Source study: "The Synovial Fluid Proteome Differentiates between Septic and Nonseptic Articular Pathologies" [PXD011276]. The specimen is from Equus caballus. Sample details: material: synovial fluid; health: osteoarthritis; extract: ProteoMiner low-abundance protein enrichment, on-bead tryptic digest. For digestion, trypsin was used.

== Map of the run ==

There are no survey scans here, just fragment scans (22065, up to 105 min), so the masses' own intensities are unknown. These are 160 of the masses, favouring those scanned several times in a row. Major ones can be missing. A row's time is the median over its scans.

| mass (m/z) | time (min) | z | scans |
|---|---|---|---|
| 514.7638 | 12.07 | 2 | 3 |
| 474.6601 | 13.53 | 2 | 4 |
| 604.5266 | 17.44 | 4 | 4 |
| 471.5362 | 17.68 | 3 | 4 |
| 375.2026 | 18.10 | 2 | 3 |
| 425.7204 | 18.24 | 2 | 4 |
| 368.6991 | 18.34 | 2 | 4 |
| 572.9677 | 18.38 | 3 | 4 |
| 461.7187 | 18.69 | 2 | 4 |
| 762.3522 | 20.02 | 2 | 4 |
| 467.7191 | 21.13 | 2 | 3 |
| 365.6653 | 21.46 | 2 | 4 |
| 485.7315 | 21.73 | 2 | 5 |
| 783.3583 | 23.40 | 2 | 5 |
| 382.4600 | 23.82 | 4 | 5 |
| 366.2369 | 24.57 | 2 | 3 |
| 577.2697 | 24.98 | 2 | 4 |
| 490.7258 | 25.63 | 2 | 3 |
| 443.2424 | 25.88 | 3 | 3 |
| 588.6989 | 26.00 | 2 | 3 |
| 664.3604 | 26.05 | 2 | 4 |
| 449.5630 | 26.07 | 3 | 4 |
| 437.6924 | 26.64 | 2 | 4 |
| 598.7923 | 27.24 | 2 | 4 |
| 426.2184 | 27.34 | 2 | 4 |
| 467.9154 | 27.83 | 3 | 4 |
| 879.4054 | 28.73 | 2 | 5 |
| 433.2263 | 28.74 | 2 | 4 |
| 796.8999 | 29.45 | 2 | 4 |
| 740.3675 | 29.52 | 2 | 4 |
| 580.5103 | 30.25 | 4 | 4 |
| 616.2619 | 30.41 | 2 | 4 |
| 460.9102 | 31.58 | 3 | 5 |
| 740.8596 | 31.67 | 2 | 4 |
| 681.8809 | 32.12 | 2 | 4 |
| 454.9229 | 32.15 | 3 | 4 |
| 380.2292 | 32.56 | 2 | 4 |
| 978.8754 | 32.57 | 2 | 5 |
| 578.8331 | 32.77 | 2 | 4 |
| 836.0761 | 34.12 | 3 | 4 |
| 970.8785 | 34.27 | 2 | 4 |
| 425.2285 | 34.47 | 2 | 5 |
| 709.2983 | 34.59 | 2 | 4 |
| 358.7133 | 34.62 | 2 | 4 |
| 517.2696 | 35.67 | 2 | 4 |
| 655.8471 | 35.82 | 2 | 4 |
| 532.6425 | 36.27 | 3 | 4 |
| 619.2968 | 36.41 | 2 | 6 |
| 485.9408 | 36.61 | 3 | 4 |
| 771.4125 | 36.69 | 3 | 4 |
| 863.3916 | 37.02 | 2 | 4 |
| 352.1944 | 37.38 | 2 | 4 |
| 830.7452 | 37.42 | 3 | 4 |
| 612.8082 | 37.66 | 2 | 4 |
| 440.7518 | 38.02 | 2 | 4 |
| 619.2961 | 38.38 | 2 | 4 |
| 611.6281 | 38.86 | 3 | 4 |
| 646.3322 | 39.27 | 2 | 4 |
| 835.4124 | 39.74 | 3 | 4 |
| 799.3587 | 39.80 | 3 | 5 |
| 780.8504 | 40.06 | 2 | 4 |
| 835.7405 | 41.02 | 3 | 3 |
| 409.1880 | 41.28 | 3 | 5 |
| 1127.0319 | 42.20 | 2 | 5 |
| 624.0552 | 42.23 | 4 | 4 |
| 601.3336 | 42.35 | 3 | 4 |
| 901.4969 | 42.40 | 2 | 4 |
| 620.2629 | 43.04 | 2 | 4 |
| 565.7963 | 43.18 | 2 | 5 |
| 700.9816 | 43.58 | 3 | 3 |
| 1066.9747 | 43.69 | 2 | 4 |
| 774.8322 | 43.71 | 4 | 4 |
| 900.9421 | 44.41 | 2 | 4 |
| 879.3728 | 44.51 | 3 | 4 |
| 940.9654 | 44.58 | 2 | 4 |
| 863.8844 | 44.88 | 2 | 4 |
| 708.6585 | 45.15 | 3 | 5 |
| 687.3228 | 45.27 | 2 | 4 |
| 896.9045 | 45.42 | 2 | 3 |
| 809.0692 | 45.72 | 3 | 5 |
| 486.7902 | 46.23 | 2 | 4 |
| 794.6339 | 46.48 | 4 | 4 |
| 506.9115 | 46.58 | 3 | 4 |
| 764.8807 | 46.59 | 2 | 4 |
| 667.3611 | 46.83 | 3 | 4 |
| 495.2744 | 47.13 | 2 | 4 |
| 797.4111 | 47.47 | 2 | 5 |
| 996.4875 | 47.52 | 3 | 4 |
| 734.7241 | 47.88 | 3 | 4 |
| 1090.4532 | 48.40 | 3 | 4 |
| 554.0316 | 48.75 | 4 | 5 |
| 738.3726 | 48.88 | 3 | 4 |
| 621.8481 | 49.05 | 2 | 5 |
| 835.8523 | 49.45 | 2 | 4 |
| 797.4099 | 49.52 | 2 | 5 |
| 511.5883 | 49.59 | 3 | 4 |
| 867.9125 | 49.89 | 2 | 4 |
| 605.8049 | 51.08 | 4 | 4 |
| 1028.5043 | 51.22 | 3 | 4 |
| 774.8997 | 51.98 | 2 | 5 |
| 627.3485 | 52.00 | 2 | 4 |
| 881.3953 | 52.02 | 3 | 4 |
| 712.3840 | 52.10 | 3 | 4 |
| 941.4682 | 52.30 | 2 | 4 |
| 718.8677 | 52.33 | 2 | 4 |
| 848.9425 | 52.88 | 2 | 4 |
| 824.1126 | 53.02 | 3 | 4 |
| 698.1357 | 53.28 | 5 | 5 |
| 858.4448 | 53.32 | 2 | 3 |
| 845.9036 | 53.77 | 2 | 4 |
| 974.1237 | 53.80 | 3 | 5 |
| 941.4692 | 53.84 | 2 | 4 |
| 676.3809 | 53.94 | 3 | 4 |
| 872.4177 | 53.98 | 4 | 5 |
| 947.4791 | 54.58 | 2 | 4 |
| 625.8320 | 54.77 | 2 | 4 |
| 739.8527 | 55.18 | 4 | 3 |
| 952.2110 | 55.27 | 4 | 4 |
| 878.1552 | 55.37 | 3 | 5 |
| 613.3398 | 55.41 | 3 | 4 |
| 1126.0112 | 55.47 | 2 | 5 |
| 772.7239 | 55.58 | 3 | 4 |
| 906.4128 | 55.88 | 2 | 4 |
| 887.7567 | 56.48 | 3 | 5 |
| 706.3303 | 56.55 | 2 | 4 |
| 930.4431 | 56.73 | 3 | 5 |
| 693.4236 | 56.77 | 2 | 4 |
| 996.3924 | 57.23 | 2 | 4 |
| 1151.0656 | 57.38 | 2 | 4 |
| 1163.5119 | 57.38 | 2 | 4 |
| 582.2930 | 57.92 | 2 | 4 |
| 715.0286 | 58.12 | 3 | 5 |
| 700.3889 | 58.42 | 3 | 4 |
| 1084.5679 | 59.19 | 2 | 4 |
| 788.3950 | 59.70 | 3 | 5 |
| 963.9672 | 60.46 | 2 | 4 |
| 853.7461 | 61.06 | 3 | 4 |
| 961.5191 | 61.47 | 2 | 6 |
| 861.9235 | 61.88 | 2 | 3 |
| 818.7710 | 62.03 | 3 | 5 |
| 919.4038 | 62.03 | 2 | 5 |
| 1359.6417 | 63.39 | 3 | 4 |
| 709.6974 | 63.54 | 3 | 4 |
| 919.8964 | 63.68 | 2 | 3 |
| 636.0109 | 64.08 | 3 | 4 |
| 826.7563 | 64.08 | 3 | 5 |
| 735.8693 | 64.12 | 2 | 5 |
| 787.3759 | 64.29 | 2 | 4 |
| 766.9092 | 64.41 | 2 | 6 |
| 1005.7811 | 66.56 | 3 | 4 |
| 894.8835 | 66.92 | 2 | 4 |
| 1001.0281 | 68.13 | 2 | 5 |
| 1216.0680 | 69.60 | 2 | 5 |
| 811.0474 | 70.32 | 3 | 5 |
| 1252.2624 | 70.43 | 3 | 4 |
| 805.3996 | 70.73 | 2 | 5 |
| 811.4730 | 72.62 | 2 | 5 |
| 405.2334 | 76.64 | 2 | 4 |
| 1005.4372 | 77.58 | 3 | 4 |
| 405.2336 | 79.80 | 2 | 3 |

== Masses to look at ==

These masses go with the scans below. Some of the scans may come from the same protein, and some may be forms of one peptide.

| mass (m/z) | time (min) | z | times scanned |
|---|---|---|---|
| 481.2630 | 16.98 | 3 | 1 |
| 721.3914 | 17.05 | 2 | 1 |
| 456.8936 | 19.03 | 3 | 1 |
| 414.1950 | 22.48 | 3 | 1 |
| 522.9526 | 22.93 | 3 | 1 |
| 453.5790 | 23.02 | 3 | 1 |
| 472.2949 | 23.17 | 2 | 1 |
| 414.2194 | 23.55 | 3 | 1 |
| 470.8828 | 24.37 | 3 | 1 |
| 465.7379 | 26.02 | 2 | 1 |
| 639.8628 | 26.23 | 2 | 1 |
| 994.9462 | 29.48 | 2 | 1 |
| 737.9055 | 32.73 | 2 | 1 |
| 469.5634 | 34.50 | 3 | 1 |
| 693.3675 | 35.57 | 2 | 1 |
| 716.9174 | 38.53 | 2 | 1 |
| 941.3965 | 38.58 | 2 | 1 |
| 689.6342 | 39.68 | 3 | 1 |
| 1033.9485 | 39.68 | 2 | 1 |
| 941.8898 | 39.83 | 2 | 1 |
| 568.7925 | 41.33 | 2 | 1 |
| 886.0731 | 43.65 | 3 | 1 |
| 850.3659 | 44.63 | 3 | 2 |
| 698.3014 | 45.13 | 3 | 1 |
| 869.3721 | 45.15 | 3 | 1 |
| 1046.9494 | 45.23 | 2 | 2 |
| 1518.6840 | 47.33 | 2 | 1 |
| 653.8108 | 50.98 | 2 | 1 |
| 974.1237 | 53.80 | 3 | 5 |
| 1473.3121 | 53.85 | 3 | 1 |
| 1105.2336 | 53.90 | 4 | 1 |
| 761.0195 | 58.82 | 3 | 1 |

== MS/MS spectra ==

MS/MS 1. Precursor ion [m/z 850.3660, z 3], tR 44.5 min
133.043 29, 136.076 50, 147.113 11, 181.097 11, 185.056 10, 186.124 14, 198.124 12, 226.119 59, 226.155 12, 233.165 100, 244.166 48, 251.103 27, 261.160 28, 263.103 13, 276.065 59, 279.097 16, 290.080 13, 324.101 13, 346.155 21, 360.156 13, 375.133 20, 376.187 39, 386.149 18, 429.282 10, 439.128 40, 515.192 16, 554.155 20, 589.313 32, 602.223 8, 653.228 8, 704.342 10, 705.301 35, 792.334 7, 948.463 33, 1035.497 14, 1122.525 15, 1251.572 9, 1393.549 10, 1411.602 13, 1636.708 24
Matches:
* LFDYC[+57.0215]DVPQC[+57.0215]ESSPFDC[+57.0215]GKPK | 0.99
Fragment ions: 147.113 y1, 244.166 y2, 429.282 y4, 589.313 y5, 704.342 y6, 948.463 y8, 1035.497 y9, 1122.525 y10, 1251.572 y11, 1411.602 y12, 1636.708 y14, 261.160 b2, 376.187 b3, 226.155 y2-H2O, 233.165 a2, 186.124 int. GK, 198.124 int. PQ-CO, 226.119 int. PQ, 251.103 int. DY-CO, 263.103 int. FD, 276.065 int. C[+57.0215]D, 279.097 int. DY, 290.080 int. C[+57.0215]E, 324.101 int. YC[+57.0215], 346.155 int. C[+57.0215]GK, 360.156 int. PFD, 375.133 int. C[+57.0215]DV, 386.149 int. PQC[+57.0215], 439.128 int. DYC[+57.0215], 515.192 int. PQC[+57.0215]E, 554.155 int. DYC[+57.0215]D, 602.223 int. PQC[+57.0215]ES, 705.301 int. PFDC[+57.0215]GK, 133.043 immonium C(cam), 136.076 immonium Y

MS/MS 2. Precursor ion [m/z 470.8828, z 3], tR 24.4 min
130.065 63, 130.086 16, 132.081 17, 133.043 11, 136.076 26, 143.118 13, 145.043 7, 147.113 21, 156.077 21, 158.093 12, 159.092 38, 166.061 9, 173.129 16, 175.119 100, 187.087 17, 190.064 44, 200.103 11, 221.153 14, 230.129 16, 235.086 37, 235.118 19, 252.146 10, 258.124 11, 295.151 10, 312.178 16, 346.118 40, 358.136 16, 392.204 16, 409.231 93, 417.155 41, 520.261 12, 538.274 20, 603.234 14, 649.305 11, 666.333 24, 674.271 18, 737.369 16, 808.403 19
Matches:
* [+57.0215]-C[+57.0215]QAWAAQEPHR | 0.75
* something else | 0.25
Fragment ions: 175.119 y1, 312.178 y2, 409.231 y3, 538.274 y4, 666.333 y5, 737.369 y6, 808.403 y7, 346.118 b2, 417.155 b3, 603.234 b4, 674.271 b5, 158.093 y1-NH3, 295.151 y2-NH3, 392.204 y3-NH3, 520.261 y4-H2O, 649.305 y5-NH3, 190.064 a1, 200.103 int. QA, 230.129 int. AW-CO, 235.118 int. PH, 258.124 int. AW, 133.043 immonium C(cam), 159.092 immonium W

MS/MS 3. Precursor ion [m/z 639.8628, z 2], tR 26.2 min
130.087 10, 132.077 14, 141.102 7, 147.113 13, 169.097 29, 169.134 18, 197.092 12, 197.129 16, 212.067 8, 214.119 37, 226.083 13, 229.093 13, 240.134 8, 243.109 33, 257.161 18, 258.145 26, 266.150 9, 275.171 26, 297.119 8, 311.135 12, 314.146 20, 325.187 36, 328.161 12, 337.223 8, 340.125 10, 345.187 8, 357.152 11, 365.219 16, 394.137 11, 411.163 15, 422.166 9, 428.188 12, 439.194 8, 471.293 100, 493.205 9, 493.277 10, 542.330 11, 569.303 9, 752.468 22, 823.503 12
Matches:
* VNNQALPAPVQK | 0.99
Fragment ions: 147.113 y1, 275.171 y2, 471.293 y4, 542.330 y5, 752.468 y7, 823.503 y8, 214.119 b2, 328.161 b3, 130.087 y1-NH3, 257.161 y2-H2O, 258.145 y2-NH3, 197.092 b2-NH3, 311.135 b3-NH3, 439.194 b4-NH3, 141.102 int. PA-CO, 169.097 int. PA, 169.134 int. PV-CO, 197.129 int. PV, 229.093 int. NN, 243.109 int. NQ, 266.150 int. PAP, 314.146 int. NQA, 325.187 int. PVQ, 357.152 int. NNQ, 365.219 int. PAPV, 428.188 int. NNQA, 493.277 int. PAPVQ

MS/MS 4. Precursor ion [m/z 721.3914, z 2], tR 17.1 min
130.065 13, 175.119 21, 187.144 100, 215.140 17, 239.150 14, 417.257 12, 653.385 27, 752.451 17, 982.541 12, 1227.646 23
Matches:
* TLSGTTEVHVNKR | 0.99
Fragment ions: 175.119 y1, 417.257 y3, 653.385 y5, 752.451 y6, 982.541 y8, 1227.646 y11, 215.140 b2, 187.144 a2

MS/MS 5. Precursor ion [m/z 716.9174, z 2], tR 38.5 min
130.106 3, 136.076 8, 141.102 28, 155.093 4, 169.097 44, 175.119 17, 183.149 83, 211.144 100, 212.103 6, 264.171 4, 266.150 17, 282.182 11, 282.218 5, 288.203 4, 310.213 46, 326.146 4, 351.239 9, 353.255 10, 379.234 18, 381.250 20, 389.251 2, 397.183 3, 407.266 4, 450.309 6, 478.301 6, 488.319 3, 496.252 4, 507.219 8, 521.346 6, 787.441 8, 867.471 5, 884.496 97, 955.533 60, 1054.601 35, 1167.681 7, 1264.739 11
Matches: no peptide assigned

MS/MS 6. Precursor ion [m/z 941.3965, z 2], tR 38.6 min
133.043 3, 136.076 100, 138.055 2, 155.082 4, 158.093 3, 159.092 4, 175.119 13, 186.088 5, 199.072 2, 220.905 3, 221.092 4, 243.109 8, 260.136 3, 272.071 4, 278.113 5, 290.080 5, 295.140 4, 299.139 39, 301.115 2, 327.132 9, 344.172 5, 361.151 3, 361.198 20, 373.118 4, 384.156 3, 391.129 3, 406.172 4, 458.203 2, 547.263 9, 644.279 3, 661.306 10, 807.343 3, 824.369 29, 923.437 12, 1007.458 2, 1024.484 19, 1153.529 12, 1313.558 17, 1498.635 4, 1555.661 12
Matches:
* YYGGQC[+57.0215]ETVYNGEWR | 0.99
Fragment ions: 175.119 y1, 361.198 y2, 547.263 y4, 661.306 y5, 824.369 y6, 923.437 y7, 1024.484 y8, 1153.529 y9, 1313.558 y10, 1498.635 y12, 1555.661 y13, 327.132 b2, 384.156 b3, 158.093 y1-NH3, 344.172 y2-NH3, 644.279 y5-NH3, 807.343 y6-NH3, 1007.458 y8-NH3, 299.139 a2, 186.088 int. GQ, 221.092 int. YG, 243.109 int. GGQ, 272.071 int. C[+57.0215]E-H2O, 278.113 int. YN, 290.080 int. C[+57.0215]E, 301.115 int. NGE, 373.118 int. C[+57.0215]ET-H2O, 391.129 int. C[+57.0215]ET, 406.172 int. YGGQ, 133.043 immonium C(cam), 136.076 immonium Y, 159.092 immonium W

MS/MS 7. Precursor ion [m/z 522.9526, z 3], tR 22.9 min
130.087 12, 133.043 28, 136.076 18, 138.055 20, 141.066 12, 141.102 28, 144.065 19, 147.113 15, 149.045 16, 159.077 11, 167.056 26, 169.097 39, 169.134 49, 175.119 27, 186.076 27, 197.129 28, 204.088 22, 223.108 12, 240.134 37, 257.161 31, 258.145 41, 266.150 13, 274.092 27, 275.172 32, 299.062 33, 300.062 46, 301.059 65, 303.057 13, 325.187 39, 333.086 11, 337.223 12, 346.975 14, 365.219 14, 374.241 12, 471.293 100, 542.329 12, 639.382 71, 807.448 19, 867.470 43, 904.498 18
Compared with scan 3, the neutral mass is about 288.12 Da heavier. Shared peaks include that scan's y1, y2, y4 and y5.
Matches:
* C[+57.0215]KVNNQALPAPVQK | 0.90
Fragment ions: 147.113 y1, 275.172 y2, 374.241 y3, 471.293 y4, 542.329 y5, 639.382 y6, 130.087 y1-NH3, 257.161 y2-H2O, 258.145 y2-NH3, 133.043 a1, 266.150 int. PAP, 325.187 int. PVQ, 365.219 int. PAPV

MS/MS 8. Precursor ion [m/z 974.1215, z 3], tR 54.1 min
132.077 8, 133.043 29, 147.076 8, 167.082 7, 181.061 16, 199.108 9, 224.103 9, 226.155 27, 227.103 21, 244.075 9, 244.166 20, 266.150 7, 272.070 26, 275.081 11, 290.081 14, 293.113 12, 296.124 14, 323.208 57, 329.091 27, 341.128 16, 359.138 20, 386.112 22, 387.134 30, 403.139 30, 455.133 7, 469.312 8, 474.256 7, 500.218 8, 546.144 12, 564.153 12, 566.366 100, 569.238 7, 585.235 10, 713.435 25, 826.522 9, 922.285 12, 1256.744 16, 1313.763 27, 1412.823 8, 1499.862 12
Matches:
* EC[+57.0215]GGC[+57.0215]PTC[+57.0215]PEC[+57.0215]LSVGPSVFIFPPKPK | 0.90
Fragment ions: 244.166 y2, 469.312 y4, 566.366 y5, 713.435 y6, 826.522 y7, 1256.744 y11, 1313.763 y12, 1412.823 y13, 1499.862 y14, 290.081 b2, 564.153 b5, 922.285 b8, 226.155 y2-H2O, 272.070 b2-H2O, 329.091 b3-H2O, 386.112 b4-H2O, 546.144 b5-H2O, 199.108 int. PT, 227.103 int. PE, 275.081 int. C[+57.0215]GG, 323.208 int. PPK, 341.128 int. C[+57.0215]PT-H2O, 359.138 int. C[+57.0215]PT, 387.134 int. C[+57.0215]PE, 500.218 int. PEC[+57.0215]L, 585.235 int. PTC[+57.0215]PE, 133.043 immonium C(cam)

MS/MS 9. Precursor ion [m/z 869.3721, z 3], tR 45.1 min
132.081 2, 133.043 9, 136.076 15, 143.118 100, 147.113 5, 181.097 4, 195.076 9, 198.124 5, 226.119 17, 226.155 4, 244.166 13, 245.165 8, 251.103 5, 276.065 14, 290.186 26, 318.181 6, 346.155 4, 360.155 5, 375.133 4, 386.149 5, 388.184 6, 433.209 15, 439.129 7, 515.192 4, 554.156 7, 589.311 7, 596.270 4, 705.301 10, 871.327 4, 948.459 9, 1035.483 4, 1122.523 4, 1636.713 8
Against scan 1, this peptide measures about 57.02 Da heavier. The peaks in common include scan 1's y1, y2, y5, y8, y9, y10 and y14. Shifted by that mass: scan 1's b2 to 318.181, b3 to 433.209.
Matches:
* [+57.0215]-LFDYC[+57.0215]DVPQC[+57.0215]ESSPFDC[+57.0215]GKPK | 0.75
* something else | 0.25
Fragment ions: 147.113 y1, 244.166 y2, 589.311 y5, 948.459 y8, 1035.483 y9, 1122.523 y10, 1636.713 y14, 318.181 b2, 433.209 b3, 596.270 b4, 871.327 b6, 226.155 y2-H2O, 143.118 a1, 290.186 a2, 198.124 int. PQ-CO, 226.119 int. PQ, 276.065 int. C[+57.0215]D, 346.155 int. C[+57.0215]GK, 360.155 int. PFD, 375.133 int. C[+57.0215]DV, 386.149 int. PQC[+57.0215], 439.129 int. DYC[+57.0215], 515.192 int. PQC[+57.0215]E, 554.156 int. DYC[+57.0215]D, 705.301 int. PFDC[+57.0215]GK, 133.043 immonium C(cam), 136.076 immonium Y

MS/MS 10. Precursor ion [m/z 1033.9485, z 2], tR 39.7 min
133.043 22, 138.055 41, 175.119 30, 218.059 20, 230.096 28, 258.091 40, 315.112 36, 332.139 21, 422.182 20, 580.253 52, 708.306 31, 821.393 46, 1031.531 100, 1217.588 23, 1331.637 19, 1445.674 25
Matches:
* C[+57.0215]GPC[+57.0215]FNNGEPILQGTSC[+57.0215]R | 0.99
Fragment ions: 175.119 y1, 422.182 y3, 580.253 y5, 708.306 y6, 821.393 y7, 1031.531 y9, 1217.588 y11, 1331.637 y12, 1445.674 y13, 218.059 b2, 315.112 b3, 133.043 a1, 230.096 int. PC[+57.0215]-CO, 258.091 int. PC[+57.0215]

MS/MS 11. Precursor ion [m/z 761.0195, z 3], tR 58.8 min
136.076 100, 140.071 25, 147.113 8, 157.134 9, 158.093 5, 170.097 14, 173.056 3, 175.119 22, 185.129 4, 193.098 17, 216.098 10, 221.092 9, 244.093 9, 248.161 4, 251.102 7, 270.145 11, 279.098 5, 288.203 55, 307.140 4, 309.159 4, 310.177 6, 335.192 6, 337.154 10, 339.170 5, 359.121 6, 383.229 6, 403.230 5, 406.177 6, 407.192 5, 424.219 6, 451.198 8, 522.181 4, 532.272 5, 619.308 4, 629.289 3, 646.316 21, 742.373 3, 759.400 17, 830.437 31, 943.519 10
Matches:
* GYSQFAYDGADYIALNEDLR | 0.90
Fragment ions: 175.119 y1, 288.203 y2, 403.230 y3, 532.272 y4, 646.316 y5, 759.400 y6, 830.437 y7, 943.519 y8, 221.092 b2, 158.093 y1-NH3, 629.289 y5-NH3, 742.373 y6-NH3, 193.098 a2, 157.134 int. IA-CO, 173.056 int. DG, 185.129 int. IA, 216.098 int. SQ, 244.093 int. NE, 251.102 int. YS, 279.098 int. YD, 359.121 int. NED, 136.076 immonium Y

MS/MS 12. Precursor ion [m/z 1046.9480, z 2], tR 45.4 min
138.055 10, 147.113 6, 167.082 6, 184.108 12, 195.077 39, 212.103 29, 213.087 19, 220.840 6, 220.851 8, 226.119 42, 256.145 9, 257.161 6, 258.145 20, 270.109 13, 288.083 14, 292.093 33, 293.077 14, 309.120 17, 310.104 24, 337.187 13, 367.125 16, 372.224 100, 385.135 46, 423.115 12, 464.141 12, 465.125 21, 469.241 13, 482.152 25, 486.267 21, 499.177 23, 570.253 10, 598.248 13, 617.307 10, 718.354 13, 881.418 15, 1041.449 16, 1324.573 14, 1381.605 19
Matches:
* NPDGDVNGPWC[+57.0215]YTMNPQK | 0.99
Fragment ions: 147.113 y1, 372.224 y3, 486.267 y4, 617.307 y5, 718.354 y6, 881.418 y7, 1041.449 y8, 1324.573 y10, 1381.605 y11, 212.103 b2, 499.177 b5, 598.248 b6, 257.161 y2-H2O, 258.145 y2-NH3, 469.241 y4-NH3, 195.077 b2-NH3, 309.120 b3-H2O, 310.104 b3-NH3, 367.125 b4-NH3, 482.152 b5-NH3, 184.108 a2, 570.253 a6, 213.087 int. PD, 226.119 int. PQ, 270.109 int. PDG, 288.083 int. DGD, 385.135 int. PDGD

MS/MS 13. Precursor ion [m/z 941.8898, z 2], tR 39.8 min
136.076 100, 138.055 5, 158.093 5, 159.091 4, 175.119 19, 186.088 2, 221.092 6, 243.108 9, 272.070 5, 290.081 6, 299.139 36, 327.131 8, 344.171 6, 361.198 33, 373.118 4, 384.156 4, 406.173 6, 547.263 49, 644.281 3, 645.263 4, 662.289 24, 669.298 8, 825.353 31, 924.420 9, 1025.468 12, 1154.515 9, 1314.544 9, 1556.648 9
Relative to scan 6, this peptide measures about 0.99 Da heavier. The peaks in common include that scan's b2, b3, y1, y2 and y4. Moved by the same mass: scan 6's y5 to 662.289, y6 to 825.353, y7 to 924.420, y8 to 1025.468, y9 to 1154.515.
Matches:
* YYGGQC[+57.0215]ETVYN[+0.9840]GEWR | 0.99
Fragment ions: 175.119 y1, 361.198 y2, 547.263 y4, 662.289 y5, 825.353 y6, 924.420 y7, 1025.468 y8, 1154.515 y9, 1314.544 y10, 1556.648 y13, 327.131 b2, 384.156 b3, 158.093 y1-NH3, 344.171 y2-NH3, 644.281 y5-H2O, 645.263 y5-NH3, 299.139 a2, 186.088 int. GQ, 221.092 int. YG, 243.108 int. GGQ, 272.070 int. C[+57.0215]E-H2O, 290.081 int. C[+57.0215]E, 406.173 int. YGGQ, 136.076 immonium Y, 159.091 immonium W

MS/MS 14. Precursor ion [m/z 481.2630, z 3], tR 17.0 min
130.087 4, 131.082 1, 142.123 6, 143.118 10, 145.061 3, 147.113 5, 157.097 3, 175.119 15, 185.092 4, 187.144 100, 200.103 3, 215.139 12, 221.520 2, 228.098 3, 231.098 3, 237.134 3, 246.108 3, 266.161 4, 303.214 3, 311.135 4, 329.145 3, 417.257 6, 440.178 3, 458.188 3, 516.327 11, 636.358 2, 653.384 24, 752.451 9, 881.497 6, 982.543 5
The same neutral mass as scan 4, in a different charge state and at about the same time. Recurring here: scan 4's b2, y1, y3, y5, y6 and y8.
Matches:
* TLSGTTEVHVNKR | 0.99
Fragment ions: 175.119 y1, 303.214 y2, 417.257 y3, 516.327 y4, 653.384 y5, 752.451 y6, 881.497 y7, 982.543 y8, 215.139 b2, 636.358 y5-NH3, 187.144 a2, 145.061 int. SG, 228.098 int. SGT-H2O, 231.098 int. TE, 237.134 int. VH, 246.108 int. SGT

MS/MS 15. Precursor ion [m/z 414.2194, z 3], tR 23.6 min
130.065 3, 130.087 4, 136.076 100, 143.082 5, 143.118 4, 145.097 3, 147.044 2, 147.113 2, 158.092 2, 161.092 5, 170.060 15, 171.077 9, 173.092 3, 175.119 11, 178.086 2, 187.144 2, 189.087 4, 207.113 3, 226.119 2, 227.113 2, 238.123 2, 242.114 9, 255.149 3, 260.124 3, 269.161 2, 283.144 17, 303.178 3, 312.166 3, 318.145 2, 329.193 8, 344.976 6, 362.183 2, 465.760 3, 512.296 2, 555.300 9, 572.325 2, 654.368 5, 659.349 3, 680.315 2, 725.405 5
Matches:
* YFSTAVSRPGR | 0.90
Fragment ions: 175.119 y1, 329.193 y3, 572.325 y5, 465.760 y9^2, 158.092 y1-NH3, 312.166 y3-NH3, 555.300 y5-NH3, 654.368 y6-NH3, 725.405 y7-NH3, 283.144 a2, 145.097 int. TA-CO, 161.092 int. ST-CO, 171.077 int. ST-H2O, 173.092 int. TA, 189.087 int. ST, 242.114 int. STA-H2O, 260.124 int. STA, 136.076 immonium Y

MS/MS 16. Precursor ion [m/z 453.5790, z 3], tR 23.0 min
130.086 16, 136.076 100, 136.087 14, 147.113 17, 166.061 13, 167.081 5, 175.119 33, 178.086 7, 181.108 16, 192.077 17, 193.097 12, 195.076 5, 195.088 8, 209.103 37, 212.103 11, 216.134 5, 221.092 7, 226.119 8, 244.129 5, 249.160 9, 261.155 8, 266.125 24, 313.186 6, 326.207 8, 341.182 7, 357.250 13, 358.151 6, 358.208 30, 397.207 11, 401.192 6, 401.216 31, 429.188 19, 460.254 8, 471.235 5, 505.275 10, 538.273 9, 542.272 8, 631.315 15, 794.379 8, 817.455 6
Matches:
* AHGYIPSKFPNK | 0.99
Fragment ions: 147.113 y1, 261.155 y2, 358.208 y3, 505.275 y4, 817.455 y7, 209.103 b2, 266.125 b3, 429.188 b4, 542.272 b5, 130.086 y1-NH3, 244.129 y2-NH3, 341.182 y3-NH3, 181.108 a2, 401.192 a4, 193.097 int. GY-CO, 195.088 int. HG, 212.103 int. PN, 216.134 int. SK, 221.092 int. GY, 313.186 int. PSK, 358.151 int. HGY, 460.254 int. PSKF, 471.235 int. HGYI, 136.076 immonium Y

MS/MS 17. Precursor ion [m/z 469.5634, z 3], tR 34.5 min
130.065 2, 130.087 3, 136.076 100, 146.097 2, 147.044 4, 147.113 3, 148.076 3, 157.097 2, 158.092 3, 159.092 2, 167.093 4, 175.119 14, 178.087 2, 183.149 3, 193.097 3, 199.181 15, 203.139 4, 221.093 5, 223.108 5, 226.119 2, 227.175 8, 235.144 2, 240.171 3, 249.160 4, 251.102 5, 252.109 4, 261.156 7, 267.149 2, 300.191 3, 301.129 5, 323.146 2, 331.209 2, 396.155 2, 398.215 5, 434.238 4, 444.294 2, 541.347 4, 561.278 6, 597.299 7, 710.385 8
Matches:
* YGVYSYIYHNK | 0.99
Fragment ions: 147.113 y1, 261.156 y2, 398.215 y3, 561.278 y4, 221.093 b2, 130.087 y1-NH3, 193.097 a2, 157.097 int. GV, 223.108 int. YS-CO, 251.102 int. YS, 252.109 int. HN, 301.129 int. YH, 136.076 immonium Y

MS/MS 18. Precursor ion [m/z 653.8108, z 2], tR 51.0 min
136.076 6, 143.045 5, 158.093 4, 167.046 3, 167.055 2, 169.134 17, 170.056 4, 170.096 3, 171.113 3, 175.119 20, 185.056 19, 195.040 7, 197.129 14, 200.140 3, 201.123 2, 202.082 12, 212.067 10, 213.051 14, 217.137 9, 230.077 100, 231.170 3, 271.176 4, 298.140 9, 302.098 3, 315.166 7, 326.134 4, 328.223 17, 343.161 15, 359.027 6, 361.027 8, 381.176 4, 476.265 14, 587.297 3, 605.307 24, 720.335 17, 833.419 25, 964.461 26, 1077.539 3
Matches:
* DNIMLDEGMLR | 0.99
Fragment ions: 175.119 y1, 476.265 y4, 605.307 y5, 720.335 y6, 833.419 y7, 964.461 y8, 1077.539 y9, 230.077 b2, 343.161 b3, 158.093 y1-NH3, 271.176 y2-NH3, 212.067 b2-H2O, 213.051 b2-NH3, 326.134 b3-NH3, 202.082 a2, 315.166 a3, 302.098 int. DEG

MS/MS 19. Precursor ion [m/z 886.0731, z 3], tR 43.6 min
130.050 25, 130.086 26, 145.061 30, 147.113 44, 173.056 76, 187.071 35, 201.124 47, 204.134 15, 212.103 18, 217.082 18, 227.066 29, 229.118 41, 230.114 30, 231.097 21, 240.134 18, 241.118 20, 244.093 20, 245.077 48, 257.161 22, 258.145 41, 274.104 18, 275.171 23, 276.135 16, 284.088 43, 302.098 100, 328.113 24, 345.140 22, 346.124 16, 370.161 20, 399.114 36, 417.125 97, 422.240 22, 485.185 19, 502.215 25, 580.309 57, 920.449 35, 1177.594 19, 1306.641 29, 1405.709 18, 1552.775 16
Matches:
* DGEDLTQDTEFVETRPAGDGTFQK | 0.99
Fragment ions: 147.113 y1, 275.171 y2, 422.240 y3, 580.309 y5, 920.449 y9, 1177.594 y11, 1306.641 y12, 1405.709 y13, 1552.775 y14, 173.056 b2, 302.098 b3, 417.125 b4, 130.086 y1-NH3, 257.161 y2-H2O, 258.145 y2-NH3, 284.088 b3-H2O, 399.114 b4-H2O, 145.061 a2, 274.104 a3, 187.071 int. GE, 201.124 int. DL-CO, 212.103 int. TQ-H2O, 217.082 int. DT, 227.066 int. ED-H2O, 229.118 int. DL, 230.114 int. TQ, 231.097 int. TE, 244.093 int. QD, 245.077 int. ED, 276.135 int. FQ, 328.113 int. DTE-H2O, 345.140 int. TQD, 346.124 int. DTE

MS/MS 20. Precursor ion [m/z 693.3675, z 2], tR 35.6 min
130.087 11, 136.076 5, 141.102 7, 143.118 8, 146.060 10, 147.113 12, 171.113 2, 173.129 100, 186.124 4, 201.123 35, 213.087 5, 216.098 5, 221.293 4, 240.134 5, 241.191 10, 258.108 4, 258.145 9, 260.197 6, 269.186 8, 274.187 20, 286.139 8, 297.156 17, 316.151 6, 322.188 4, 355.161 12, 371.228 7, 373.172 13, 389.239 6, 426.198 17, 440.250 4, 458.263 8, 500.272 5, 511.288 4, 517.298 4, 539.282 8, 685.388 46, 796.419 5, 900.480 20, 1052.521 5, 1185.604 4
Matches:
* SLDGISQPAQELK | 0.99
Fragment ions: 147.113 y1, 260.197 y2, 389.239 y3, 517.298 y4, 685.388 y6, 900.480 y8, 1185.604 y11, 201.123 b2, 316.151 b3, 373.172 b4, 130.087 y1-NH3, 371.228 y3-H2O, 500.272 y4-NH3, 796.419 y7-NH3, 355.161 b4-H2O, 173.129 a2, 143.118 int. GI-CO, 171.113 int. GI, 216.098 int. SQ, 240.134 int. GIS-H2O, 258.108 int. QE, 258.145 int. GIS, 286.139 int. LDG, 297.156 int. QPA, 426.198 int. PAQE, 539.282 int. PAQEL

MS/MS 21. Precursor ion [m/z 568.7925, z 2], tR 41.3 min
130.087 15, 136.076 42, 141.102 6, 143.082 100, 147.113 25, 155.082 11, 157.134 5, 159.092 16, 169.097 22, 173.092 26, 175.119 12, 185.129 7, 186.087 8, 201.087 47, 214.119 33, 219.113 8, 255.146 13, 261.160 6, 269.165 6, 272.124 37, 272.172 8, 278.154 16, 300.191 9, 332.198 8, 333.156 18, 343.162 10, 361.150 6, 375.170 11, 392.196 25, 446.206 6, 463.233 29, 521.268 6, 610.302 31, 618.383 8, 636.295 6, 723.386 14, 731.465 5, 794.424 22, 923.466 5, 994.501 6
Matches:
* AAAEALFANMK | 0.99
Fragment ions: 147.113 y1, 278.154 y2, 392.196 y3, 463.233 y4, 610.302 y5, 723.386 y6, 794.424 y7, 923.466 y8, 994.501 y9, 143.082 b2, 214.119 b3, 343.162 b4, 130.087 y1-NH3, 375.170 y3-NH3, 446.206 y4-NH3, 157.134 int. AL-CO, 173.092 int. AE-CO, 185.129 int. AL, 186.087 int. AN, 201.087 int. AE, 219.113 int. FA, 261.160 int. LF, 272.124 int. AAE, 332.198 int. ALF, 333.156 int. FAN

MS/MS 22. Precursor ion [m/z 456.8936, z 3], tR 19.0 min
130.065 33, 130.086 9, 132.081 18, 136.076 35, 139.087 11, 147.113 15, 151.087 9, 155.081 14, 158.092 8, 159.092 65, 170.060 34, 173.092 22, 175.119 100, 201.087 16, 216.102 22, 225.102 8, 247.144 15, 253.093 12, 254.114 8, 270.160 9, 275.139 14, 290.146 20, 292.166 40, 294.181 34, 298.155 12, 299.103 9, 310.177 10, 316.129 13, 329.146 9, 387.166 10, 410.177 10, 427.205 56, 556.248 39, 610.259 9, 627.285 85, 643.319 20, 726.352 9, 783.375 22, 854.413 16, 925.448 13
Matches:
* KWEAAGVAEHDR | 0.99
Fragment ions: 175.119 y1, 290.146 y2, 427.205 y3, 556.248 y4, 627.285 y5, 726.352 y6, 783.375 y7, 854.413 y8, 925.448 y9, 158.092 b2^2, 643.319 b6, 410.177 y3-NH3, 610.259 y5-NH3, 298.155 b2-NH3, 173.092 int. EA-CO, 201.087 int. EA, 253.093 int. HD, 316.129 int. WE, 329.146 int. EAAG, 387.166 int. WEA, 159.092 immonium W

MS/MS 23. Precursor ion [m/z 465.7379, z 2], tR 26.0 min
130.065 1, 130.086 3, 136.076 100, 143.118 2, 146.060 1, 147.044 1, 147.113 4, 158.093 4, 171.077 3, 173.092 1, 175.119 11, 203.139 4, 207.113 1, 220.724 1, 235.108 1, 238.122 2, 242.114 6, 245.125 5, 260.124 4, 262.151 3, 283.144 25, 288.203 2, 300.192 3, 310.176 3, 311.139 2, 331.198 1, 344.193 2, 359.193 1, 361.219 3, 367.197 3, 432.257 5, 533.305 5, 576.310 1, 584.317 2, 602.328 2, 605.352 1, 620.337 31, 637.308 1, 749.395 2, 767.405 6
Matches:
* YFSTAVSR | 0.99
Fragment ions: 175.119 y1, 262.151 y2, 361.219 y3, 432.257 y4, 533.305 y5, 620.337 y6, 767.405 y7, 311.139 b2, 158.093 y1-NH3, 245.125 y2-NH3, 344.193 y3-NH3, 602.328 y6-H2O, 749.395 y7-H2O, 283.144 a2, 173.092 int. TA, 207.113 int. FS-CO, 235.108 int. FS, 242.114 int. STA-H2O, 260.124 int. STA, 359.193 int. STAV, 136.076 immonium Y

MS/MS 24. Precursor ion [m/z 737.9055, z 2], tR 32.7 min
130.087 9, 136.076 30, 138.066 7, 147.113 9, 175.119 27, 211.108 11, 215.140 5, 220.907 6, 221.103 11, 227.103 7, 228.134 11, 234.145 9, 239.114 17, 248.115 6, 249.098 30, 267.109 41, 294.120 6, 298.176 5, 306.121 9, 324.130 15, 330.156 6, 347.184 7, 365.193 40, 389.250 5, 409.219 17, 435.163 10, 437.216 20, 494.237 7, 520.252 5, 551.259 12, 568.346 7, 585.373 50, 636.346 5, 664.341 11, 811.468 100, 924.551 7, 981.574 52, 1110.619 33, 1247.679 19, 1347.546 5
Matches:
* VQHEGLPEPVTLR | 0.99
Fragment ions: 175.119 y1, 389.250 y3, 585.373 y5, 811.468 y7, 924.551 y8, 981.574 y9, 1110.619 y10, 1247.679 y11, 228.134 b2, 365.193 b3, 494.237 b4, 551.259 b5, 664.341 b6, 568.346 y5-NH3, 211.108 b2-NH3, 347.184 b3-H2O, 636.346 a6, 215.140 int. TL, 227.103 int. PE, 239.114 int. HE-CO, 249.098 int. HE-H2O, 267.109 int. HE, 298.176 int. PVT, 306.121 int. HEG-H2O, 324.130 int. HEG, 437.216 int. HEGL

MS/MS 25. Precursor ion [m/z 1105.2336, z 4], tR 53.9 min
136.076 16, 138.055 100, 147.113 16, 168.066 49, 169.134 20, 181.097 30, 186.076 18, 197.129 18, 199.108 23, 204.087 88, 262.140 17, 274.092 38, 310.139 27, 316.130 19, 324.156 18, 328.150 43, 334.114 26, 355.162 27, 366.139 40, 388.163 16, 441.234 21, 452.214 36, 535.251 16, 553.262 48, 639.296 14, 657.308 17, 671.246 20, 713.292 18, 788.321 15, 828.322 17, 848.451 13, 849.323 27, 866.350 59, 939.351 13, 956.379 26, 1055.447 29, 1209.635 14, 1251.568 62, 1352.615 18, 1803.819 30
Matches:
* WEYC[+57.0215]NIPSC[+57.0215]TSSSVPTEITDASEPPEQTPVVQDC[+57.0215]YQDK | 0.90
Fragment ions: 147.113 y1, 262.140 y2, 553.262 y4, 713.292 y5, 828.322 y6, 956.379 y7, 1055.447 y8, 1251.568 y10, 1352.615 y11, 1803.819 y15, 316.130 b2, 866.350 b6, 535.251 y4-H2O, 939.351 y7-NH3, 849.323 b6-NH3, 310.139 int. PTE-H2O, 324.156 int. EPP, 328.150 int. PTE, 355.162 int. PEQ, 388.163 int. C[+57.0215]NI, 441.234 int. PTEI, 452.214 int. PPEQ, 657.308 int. PTEITD, 136.076 immonium Y

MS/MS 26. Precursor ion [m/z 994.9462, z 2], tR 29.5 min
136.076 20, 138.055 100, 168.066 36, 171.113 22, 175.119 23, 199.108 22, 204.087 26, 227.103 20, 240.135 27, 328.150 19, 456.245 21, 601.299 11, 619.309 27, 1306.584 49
Matches:
* TPEKYPNADLTM[+15.9949]NYC[+57.0215]R | 0.90
Fragment ions: 175.119 y1, 199.108 b2, 328.150 b3, 456.245 b4, 619.309 b5, 1306.584 y11-CH4SO, 601.299 b5-H2O, 171.113 a2, 136.076 immonium Y

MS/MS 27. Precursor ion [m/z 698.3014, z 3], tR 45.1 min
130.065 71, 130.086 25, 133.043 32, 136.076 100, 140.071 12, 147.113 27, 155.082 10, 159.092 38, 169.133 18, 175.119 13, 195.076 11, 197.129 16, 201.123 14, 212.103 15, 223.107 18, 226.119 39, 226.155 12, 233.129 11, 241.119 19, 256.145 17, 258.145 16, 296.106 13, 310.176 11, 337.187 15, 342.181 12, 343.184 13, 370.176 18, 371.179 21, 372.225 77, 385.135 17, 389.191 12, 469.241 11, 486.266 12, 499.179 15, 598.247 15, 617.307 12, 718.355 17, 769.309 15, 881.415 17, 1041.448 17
The same neutral mass as scan 12, in a different charge state and at about the same time. Recurring here: scan 12's b6, y1, y3, y4, y5, y6, y7 and y8.
Matches:
* NPDGDVNGPWC[+57.0215]YTMNPQK | 0.99
Fragment ions: 147.113 y1, 372.225 y3, 486.266 y4, 617.307 y5, 718.355 y6, 881.415 y7, 1041.448 y8, 212.103 b2, 499.179 b5, 598.247 b6, 769.309 b8, 130.086 y1-NH3, 258.145 y2-NH3, 469.241 y4-NH3, 195.076 b2-NH3, 155.082 int. GP, 226.119 int. PQ, 385.135 int. PDGD, 133.043 immonium C(cam), 136.076 immonium Y, 159.092 immonium W

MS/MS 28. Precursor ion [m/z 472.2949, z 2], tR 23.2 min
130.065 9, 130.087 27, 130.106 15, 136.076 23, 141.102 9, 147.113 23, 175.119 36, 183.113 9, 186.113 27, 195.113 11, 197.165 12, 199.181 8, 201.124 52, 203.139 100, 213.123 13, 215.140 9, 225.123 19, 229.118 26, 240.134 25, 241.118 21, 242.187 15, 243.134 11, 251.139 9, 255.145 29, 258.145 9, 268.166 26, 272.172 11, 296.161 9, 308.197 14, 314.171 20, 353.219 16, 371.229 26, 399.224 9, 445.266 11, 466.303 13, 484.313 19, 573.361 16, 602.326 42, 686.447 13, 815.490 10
Matches:
* KEIEIAIK | 0.95
Fragment ions: 147.113 y1, 573.361 y5, 686.447 y6, 815.490 y7, 258.145 b2, 371.229 b3, 130.087 y1-NH3, 242.187 y2-H2O, 240.134 b2-H2O, 241.118 b2-NH3, 353.219 b3-H2O, 296.161 int. EIA-H2O, 314.171 int. EIA

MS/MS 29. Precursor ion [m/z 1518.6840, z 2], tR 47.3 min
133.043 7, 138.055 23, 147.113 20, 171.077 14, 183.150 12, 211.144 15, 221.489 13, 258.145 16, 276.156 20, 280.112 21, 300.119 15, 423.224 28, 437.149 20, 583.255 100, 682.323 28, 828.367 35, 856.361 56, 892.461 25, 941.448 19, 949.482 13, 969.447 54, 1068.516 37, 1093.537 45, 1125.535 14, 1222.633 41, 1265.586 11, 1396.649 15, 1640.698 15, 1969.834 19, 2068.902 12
Matches:
* STELC[+57.0215]AGHLVGGVDSC[+57.0215]QGDSGGPLVC[+57.0215]FEK | 0.99
Fragment ions: 147.113 y1, 276.156 y2, 423.224 y3, 583.255 y4, 682.323 y5, 892.461 y7, 949.482 y8, 1093.537 y10, 1265.586 y12, 1640.698 y15, 856.361 b8, 969.447 b9, 1068.516 b10, 1125.535 b11, 1396.649 b14, 258.145 y2-H2O, 171.077 b2-H2O, 300.119 b3-H2O, 828.367 a8, 941.448 a9, 183.150 int. PL-CO, 211.144 int. PL, 437.149 int. C[+57.0215]FE, 133.043 immonium C(cam)

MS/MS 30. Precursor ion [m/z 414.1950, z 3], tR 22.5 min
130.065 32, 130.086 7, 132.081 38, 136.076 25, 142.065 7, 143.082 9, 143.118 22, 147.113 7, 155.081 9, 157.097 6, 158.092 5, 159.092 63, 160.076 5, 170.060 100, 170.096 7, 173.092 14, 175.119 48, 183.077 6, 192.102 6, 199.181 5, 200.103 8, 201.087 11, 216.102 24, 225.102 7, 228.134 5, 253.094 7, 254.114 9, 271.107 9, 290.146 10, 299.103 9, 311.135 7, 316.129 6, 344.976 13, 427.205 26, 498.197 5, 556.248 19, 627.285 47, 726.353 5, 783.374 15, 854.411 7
Compared with scan 22, this peptide measures about 128.10 Da lighter. The peaks in common include scan 22's y1, y2, y3, y4, y5, y6, y7 and y8.
Matches:
* WEAAGVAEHDR | 0.99
Fragment ions: 175.119 y1, 290.146 y2, 427.205 y3, 556.248 y4, 627.285 y5, 726.353 y6, 783.374 y7, 854.411 y8, 316.129 b2, 158.092 y1-NH3, 200.103 int. AAG, 228.134 int. AGV, 159.092 immonium W

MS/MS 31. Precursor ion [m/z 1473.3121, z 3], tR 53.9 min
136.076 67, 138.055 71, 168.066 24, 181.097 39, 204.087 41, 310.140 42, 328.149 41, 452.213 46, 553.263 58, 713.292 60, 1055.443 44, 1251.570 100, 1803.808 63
Same neutral mass as scan 25, in a different charge state and at about the same time. The peaks in common include that scan's y4, y5, y8, y10 and y15.
Matches:
* WEYC[+57.0215]NIPSC[+57.0215]TSSSVPTEITDASEPPEQTPVVQDC[+57.0215]YQDK | 0.60
* something else | 0.40
Fragment ions: 553.263 y4, 713.292 y5, 1055.443 y8, 1251.570 y10, 1803.808 y15, 310.140 int. PTE-H2O, 328.149 int. PTE, 452.213 int. PPEQ, 136.076 immonium Y

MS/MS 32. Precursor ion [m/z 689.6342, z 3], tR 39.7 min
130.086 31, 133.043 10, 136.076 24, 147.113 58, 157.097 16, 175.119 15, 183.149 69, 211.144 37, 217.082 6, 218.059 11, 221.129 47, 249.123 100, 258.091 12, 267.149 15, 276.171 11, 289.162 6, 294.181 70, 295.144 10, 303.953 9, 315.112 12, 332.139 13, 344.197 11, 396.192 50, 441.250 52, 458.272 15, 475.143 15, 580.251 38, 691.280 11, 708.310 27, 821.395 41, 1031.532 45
The same neutral mass as scan 10, in a different charge state and at about the same time. Shared peaks include that scan's b2, b3, y1, y5, y6, y7 and y9.
Matches:
* C[+57.0215]GPC[+57.0215]FNNGEPILQGTSC[+57.0215]R | 0.90
Fragment ions: 175.119 y1, 580.251 y5, 708.310 y6, 821.395 y7, 1031.532 y9, 218.059 b2, 315.112 b3, 475.143 b4, 691.280 y6-NH3, 133.043 a1

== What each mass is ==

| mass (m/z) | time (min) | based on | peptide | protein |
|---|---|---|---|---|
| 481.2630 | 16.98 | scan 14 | TLSGTTEVHVNKR | COL6A3 |
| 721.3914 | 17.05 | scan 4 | TLSGTTEVHVNKR | COL6A3 |
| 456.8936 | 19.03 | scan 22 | KWEAAGVAEHDR | Ig-like domain-containing protein (A0A3Q2HJE2) |
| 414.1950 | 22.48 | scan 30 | WEAAGVAEHDR | Ig-like domain-containing protein (A0A3Q2HJE2) |
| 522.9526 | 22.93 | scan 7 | C[+57.0215]KVNNQALPAPVQK | a variant or close relative of IGHM |
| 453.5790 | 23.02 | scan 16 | AHGYIPSKFPNK | PLG |
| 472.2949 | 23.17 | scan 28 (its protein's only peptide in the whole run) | KEIEIAIK | RNA-directed DNA polymerase (A0A3Q2HNW1) (rests on one peptide) |
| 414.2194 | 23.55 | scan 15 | YFSTAVSRPGR | Ig-like domain-containing protein (A0A3Q2HJE2) |
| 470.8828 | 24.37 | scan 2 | [+57.0215]-C[+57.0215]QAWAAQEPHR (uncertain) | PLG, if the peptide is right |
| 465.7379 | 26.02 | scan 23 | YFSTAVSR | Ig-like domain-containing protein (A0A3Q2HJE2) |
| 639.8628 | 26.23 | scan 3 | VNNQALPAPVQK | a variant or close relative of IGHM |
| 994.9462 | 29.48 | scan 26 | TPEKYPNADLTM[+15.9949]NYC[+57.0215]R | PLG |
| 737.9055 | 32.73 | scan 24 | VQHEGLPEPVTLR | Ig-like domain-containing protein (A0A3Q2HJE2) |
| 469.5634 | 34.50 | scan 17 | YGVYSYIYHNK | MASP1 |
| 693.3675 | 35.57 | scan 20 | SLDGISQPAQELK | COL6A3 |
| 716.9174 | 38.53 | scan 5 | not assigned | - |
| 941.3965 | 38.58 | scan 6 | YYGGQC[+57.0215]ETVYNGEWR | C8A |
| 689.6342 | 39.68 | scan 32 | C[+57.0215]GPC[+57.0215]FNNGEPILQGTSC[+57.0215]R | C8A |
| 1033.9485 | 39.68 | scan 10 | C[+57.0215]GPC[+57.0215]FNNGEPILQGTSC[+57.0215]R | C8A |
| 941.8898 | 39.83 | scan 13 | YYGGQC[+57.0215]ETVYN[+0.9840]GEWR | C8A |
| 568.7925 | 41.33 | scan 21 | AAAEALFANMK | TFRC |
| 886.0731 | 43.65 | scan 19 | DGEDLTQDTEFVETRPAGDGTFQK | Ig-like domain-containing protein (A0A3Q2HJE2) |
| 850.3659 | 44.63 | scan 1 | LFDYC[+57.0215]DVPQC[+57.0215]ESSPFDC[+57.0215]GKPK | PLG |
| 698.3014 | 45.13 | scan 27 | NPDGDVNGPWC[+57.0215]YTMNPQK | PLG |
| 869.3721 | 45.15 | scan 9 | [+57.0215]-LFDYC[+57.0215]DVPQC[+57.0215]ESSPFDC[+57.0215]GKPK (uncertain) | PLG, if the peptide is right |
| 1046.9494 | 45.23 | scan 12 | NPDGDVNGPWC[+57.0215]YTMNPQK | PLG |
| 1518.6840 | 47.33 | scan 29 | STELC[+57.0215]AGHLVGGVDSC[+57.0215]QGDSGGPLVC[+57.0215]FEK | PLG |
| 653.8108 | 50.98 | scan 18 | DNIMLDEGMLR | C8A |
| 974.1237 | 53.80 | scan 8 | EC[+57.0215]GGC[+57.0215]PTC[+57.0215]PEC[+57.0215]LSVGPSVFIFPPKPK | a variant or close relative of IGHM |
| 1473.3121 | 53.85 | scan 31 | WEYC[+57.0215]NIPSC[+57.0215]TSSSVPTEITDASEPPEQTPVVQDC[+57.0215]YQDK (uncertain) | PLG, if the peptide is right |
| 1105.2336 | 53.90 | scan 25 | WEYC[+57.0215]NIPSC[+57.0215]TSSSVPTEITDASEPPEQTPVVQDC[+57.0215]YQDK | PLG |
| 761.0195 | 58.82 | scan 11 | GYSQFAYDGADYIALNEDLR | a variant or close relative of Ig-like domain-containing protein (A0A3Q2HJE2) |

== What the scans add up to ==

- Scans 1, 12, 16, 25, 26, 27 and 29: 6 peptides of Plasminogen (PLG, A0A9L0SQ87). These scans cover residues 283-294, 411-448, 479-494, 601-639 and 809-837 of its 878 residues. Scans 2, 9 and 31 may belong here too.
- Scans 3, 7 and 8: 3 peptides of Immunoglobulin heavy constant mu (IGHM, A0A5F5PLA4) or of its close relatives.
- Scans 4, 14 and 20: 2 peptides of Collagen alpha-3(VI) chain (COL6A3, A0A5F5PTP6). These scans cover residues 667-679 and 732-744 of its 3273 residues.
- Scans 6, 10, 13, 18 and 32: 3 peptides of Complement C8 alpha chain (C8A, A0A5F5PQS3). These scans cover residues 175-189, 309-319 and 504-521 of its 589 residues.
- Scans 11, 15, 19, 22, 23, 24 and 30: 7 peptides of Ig-like domain-containing protein (A0A3Q2HJE2) or of its close relatives.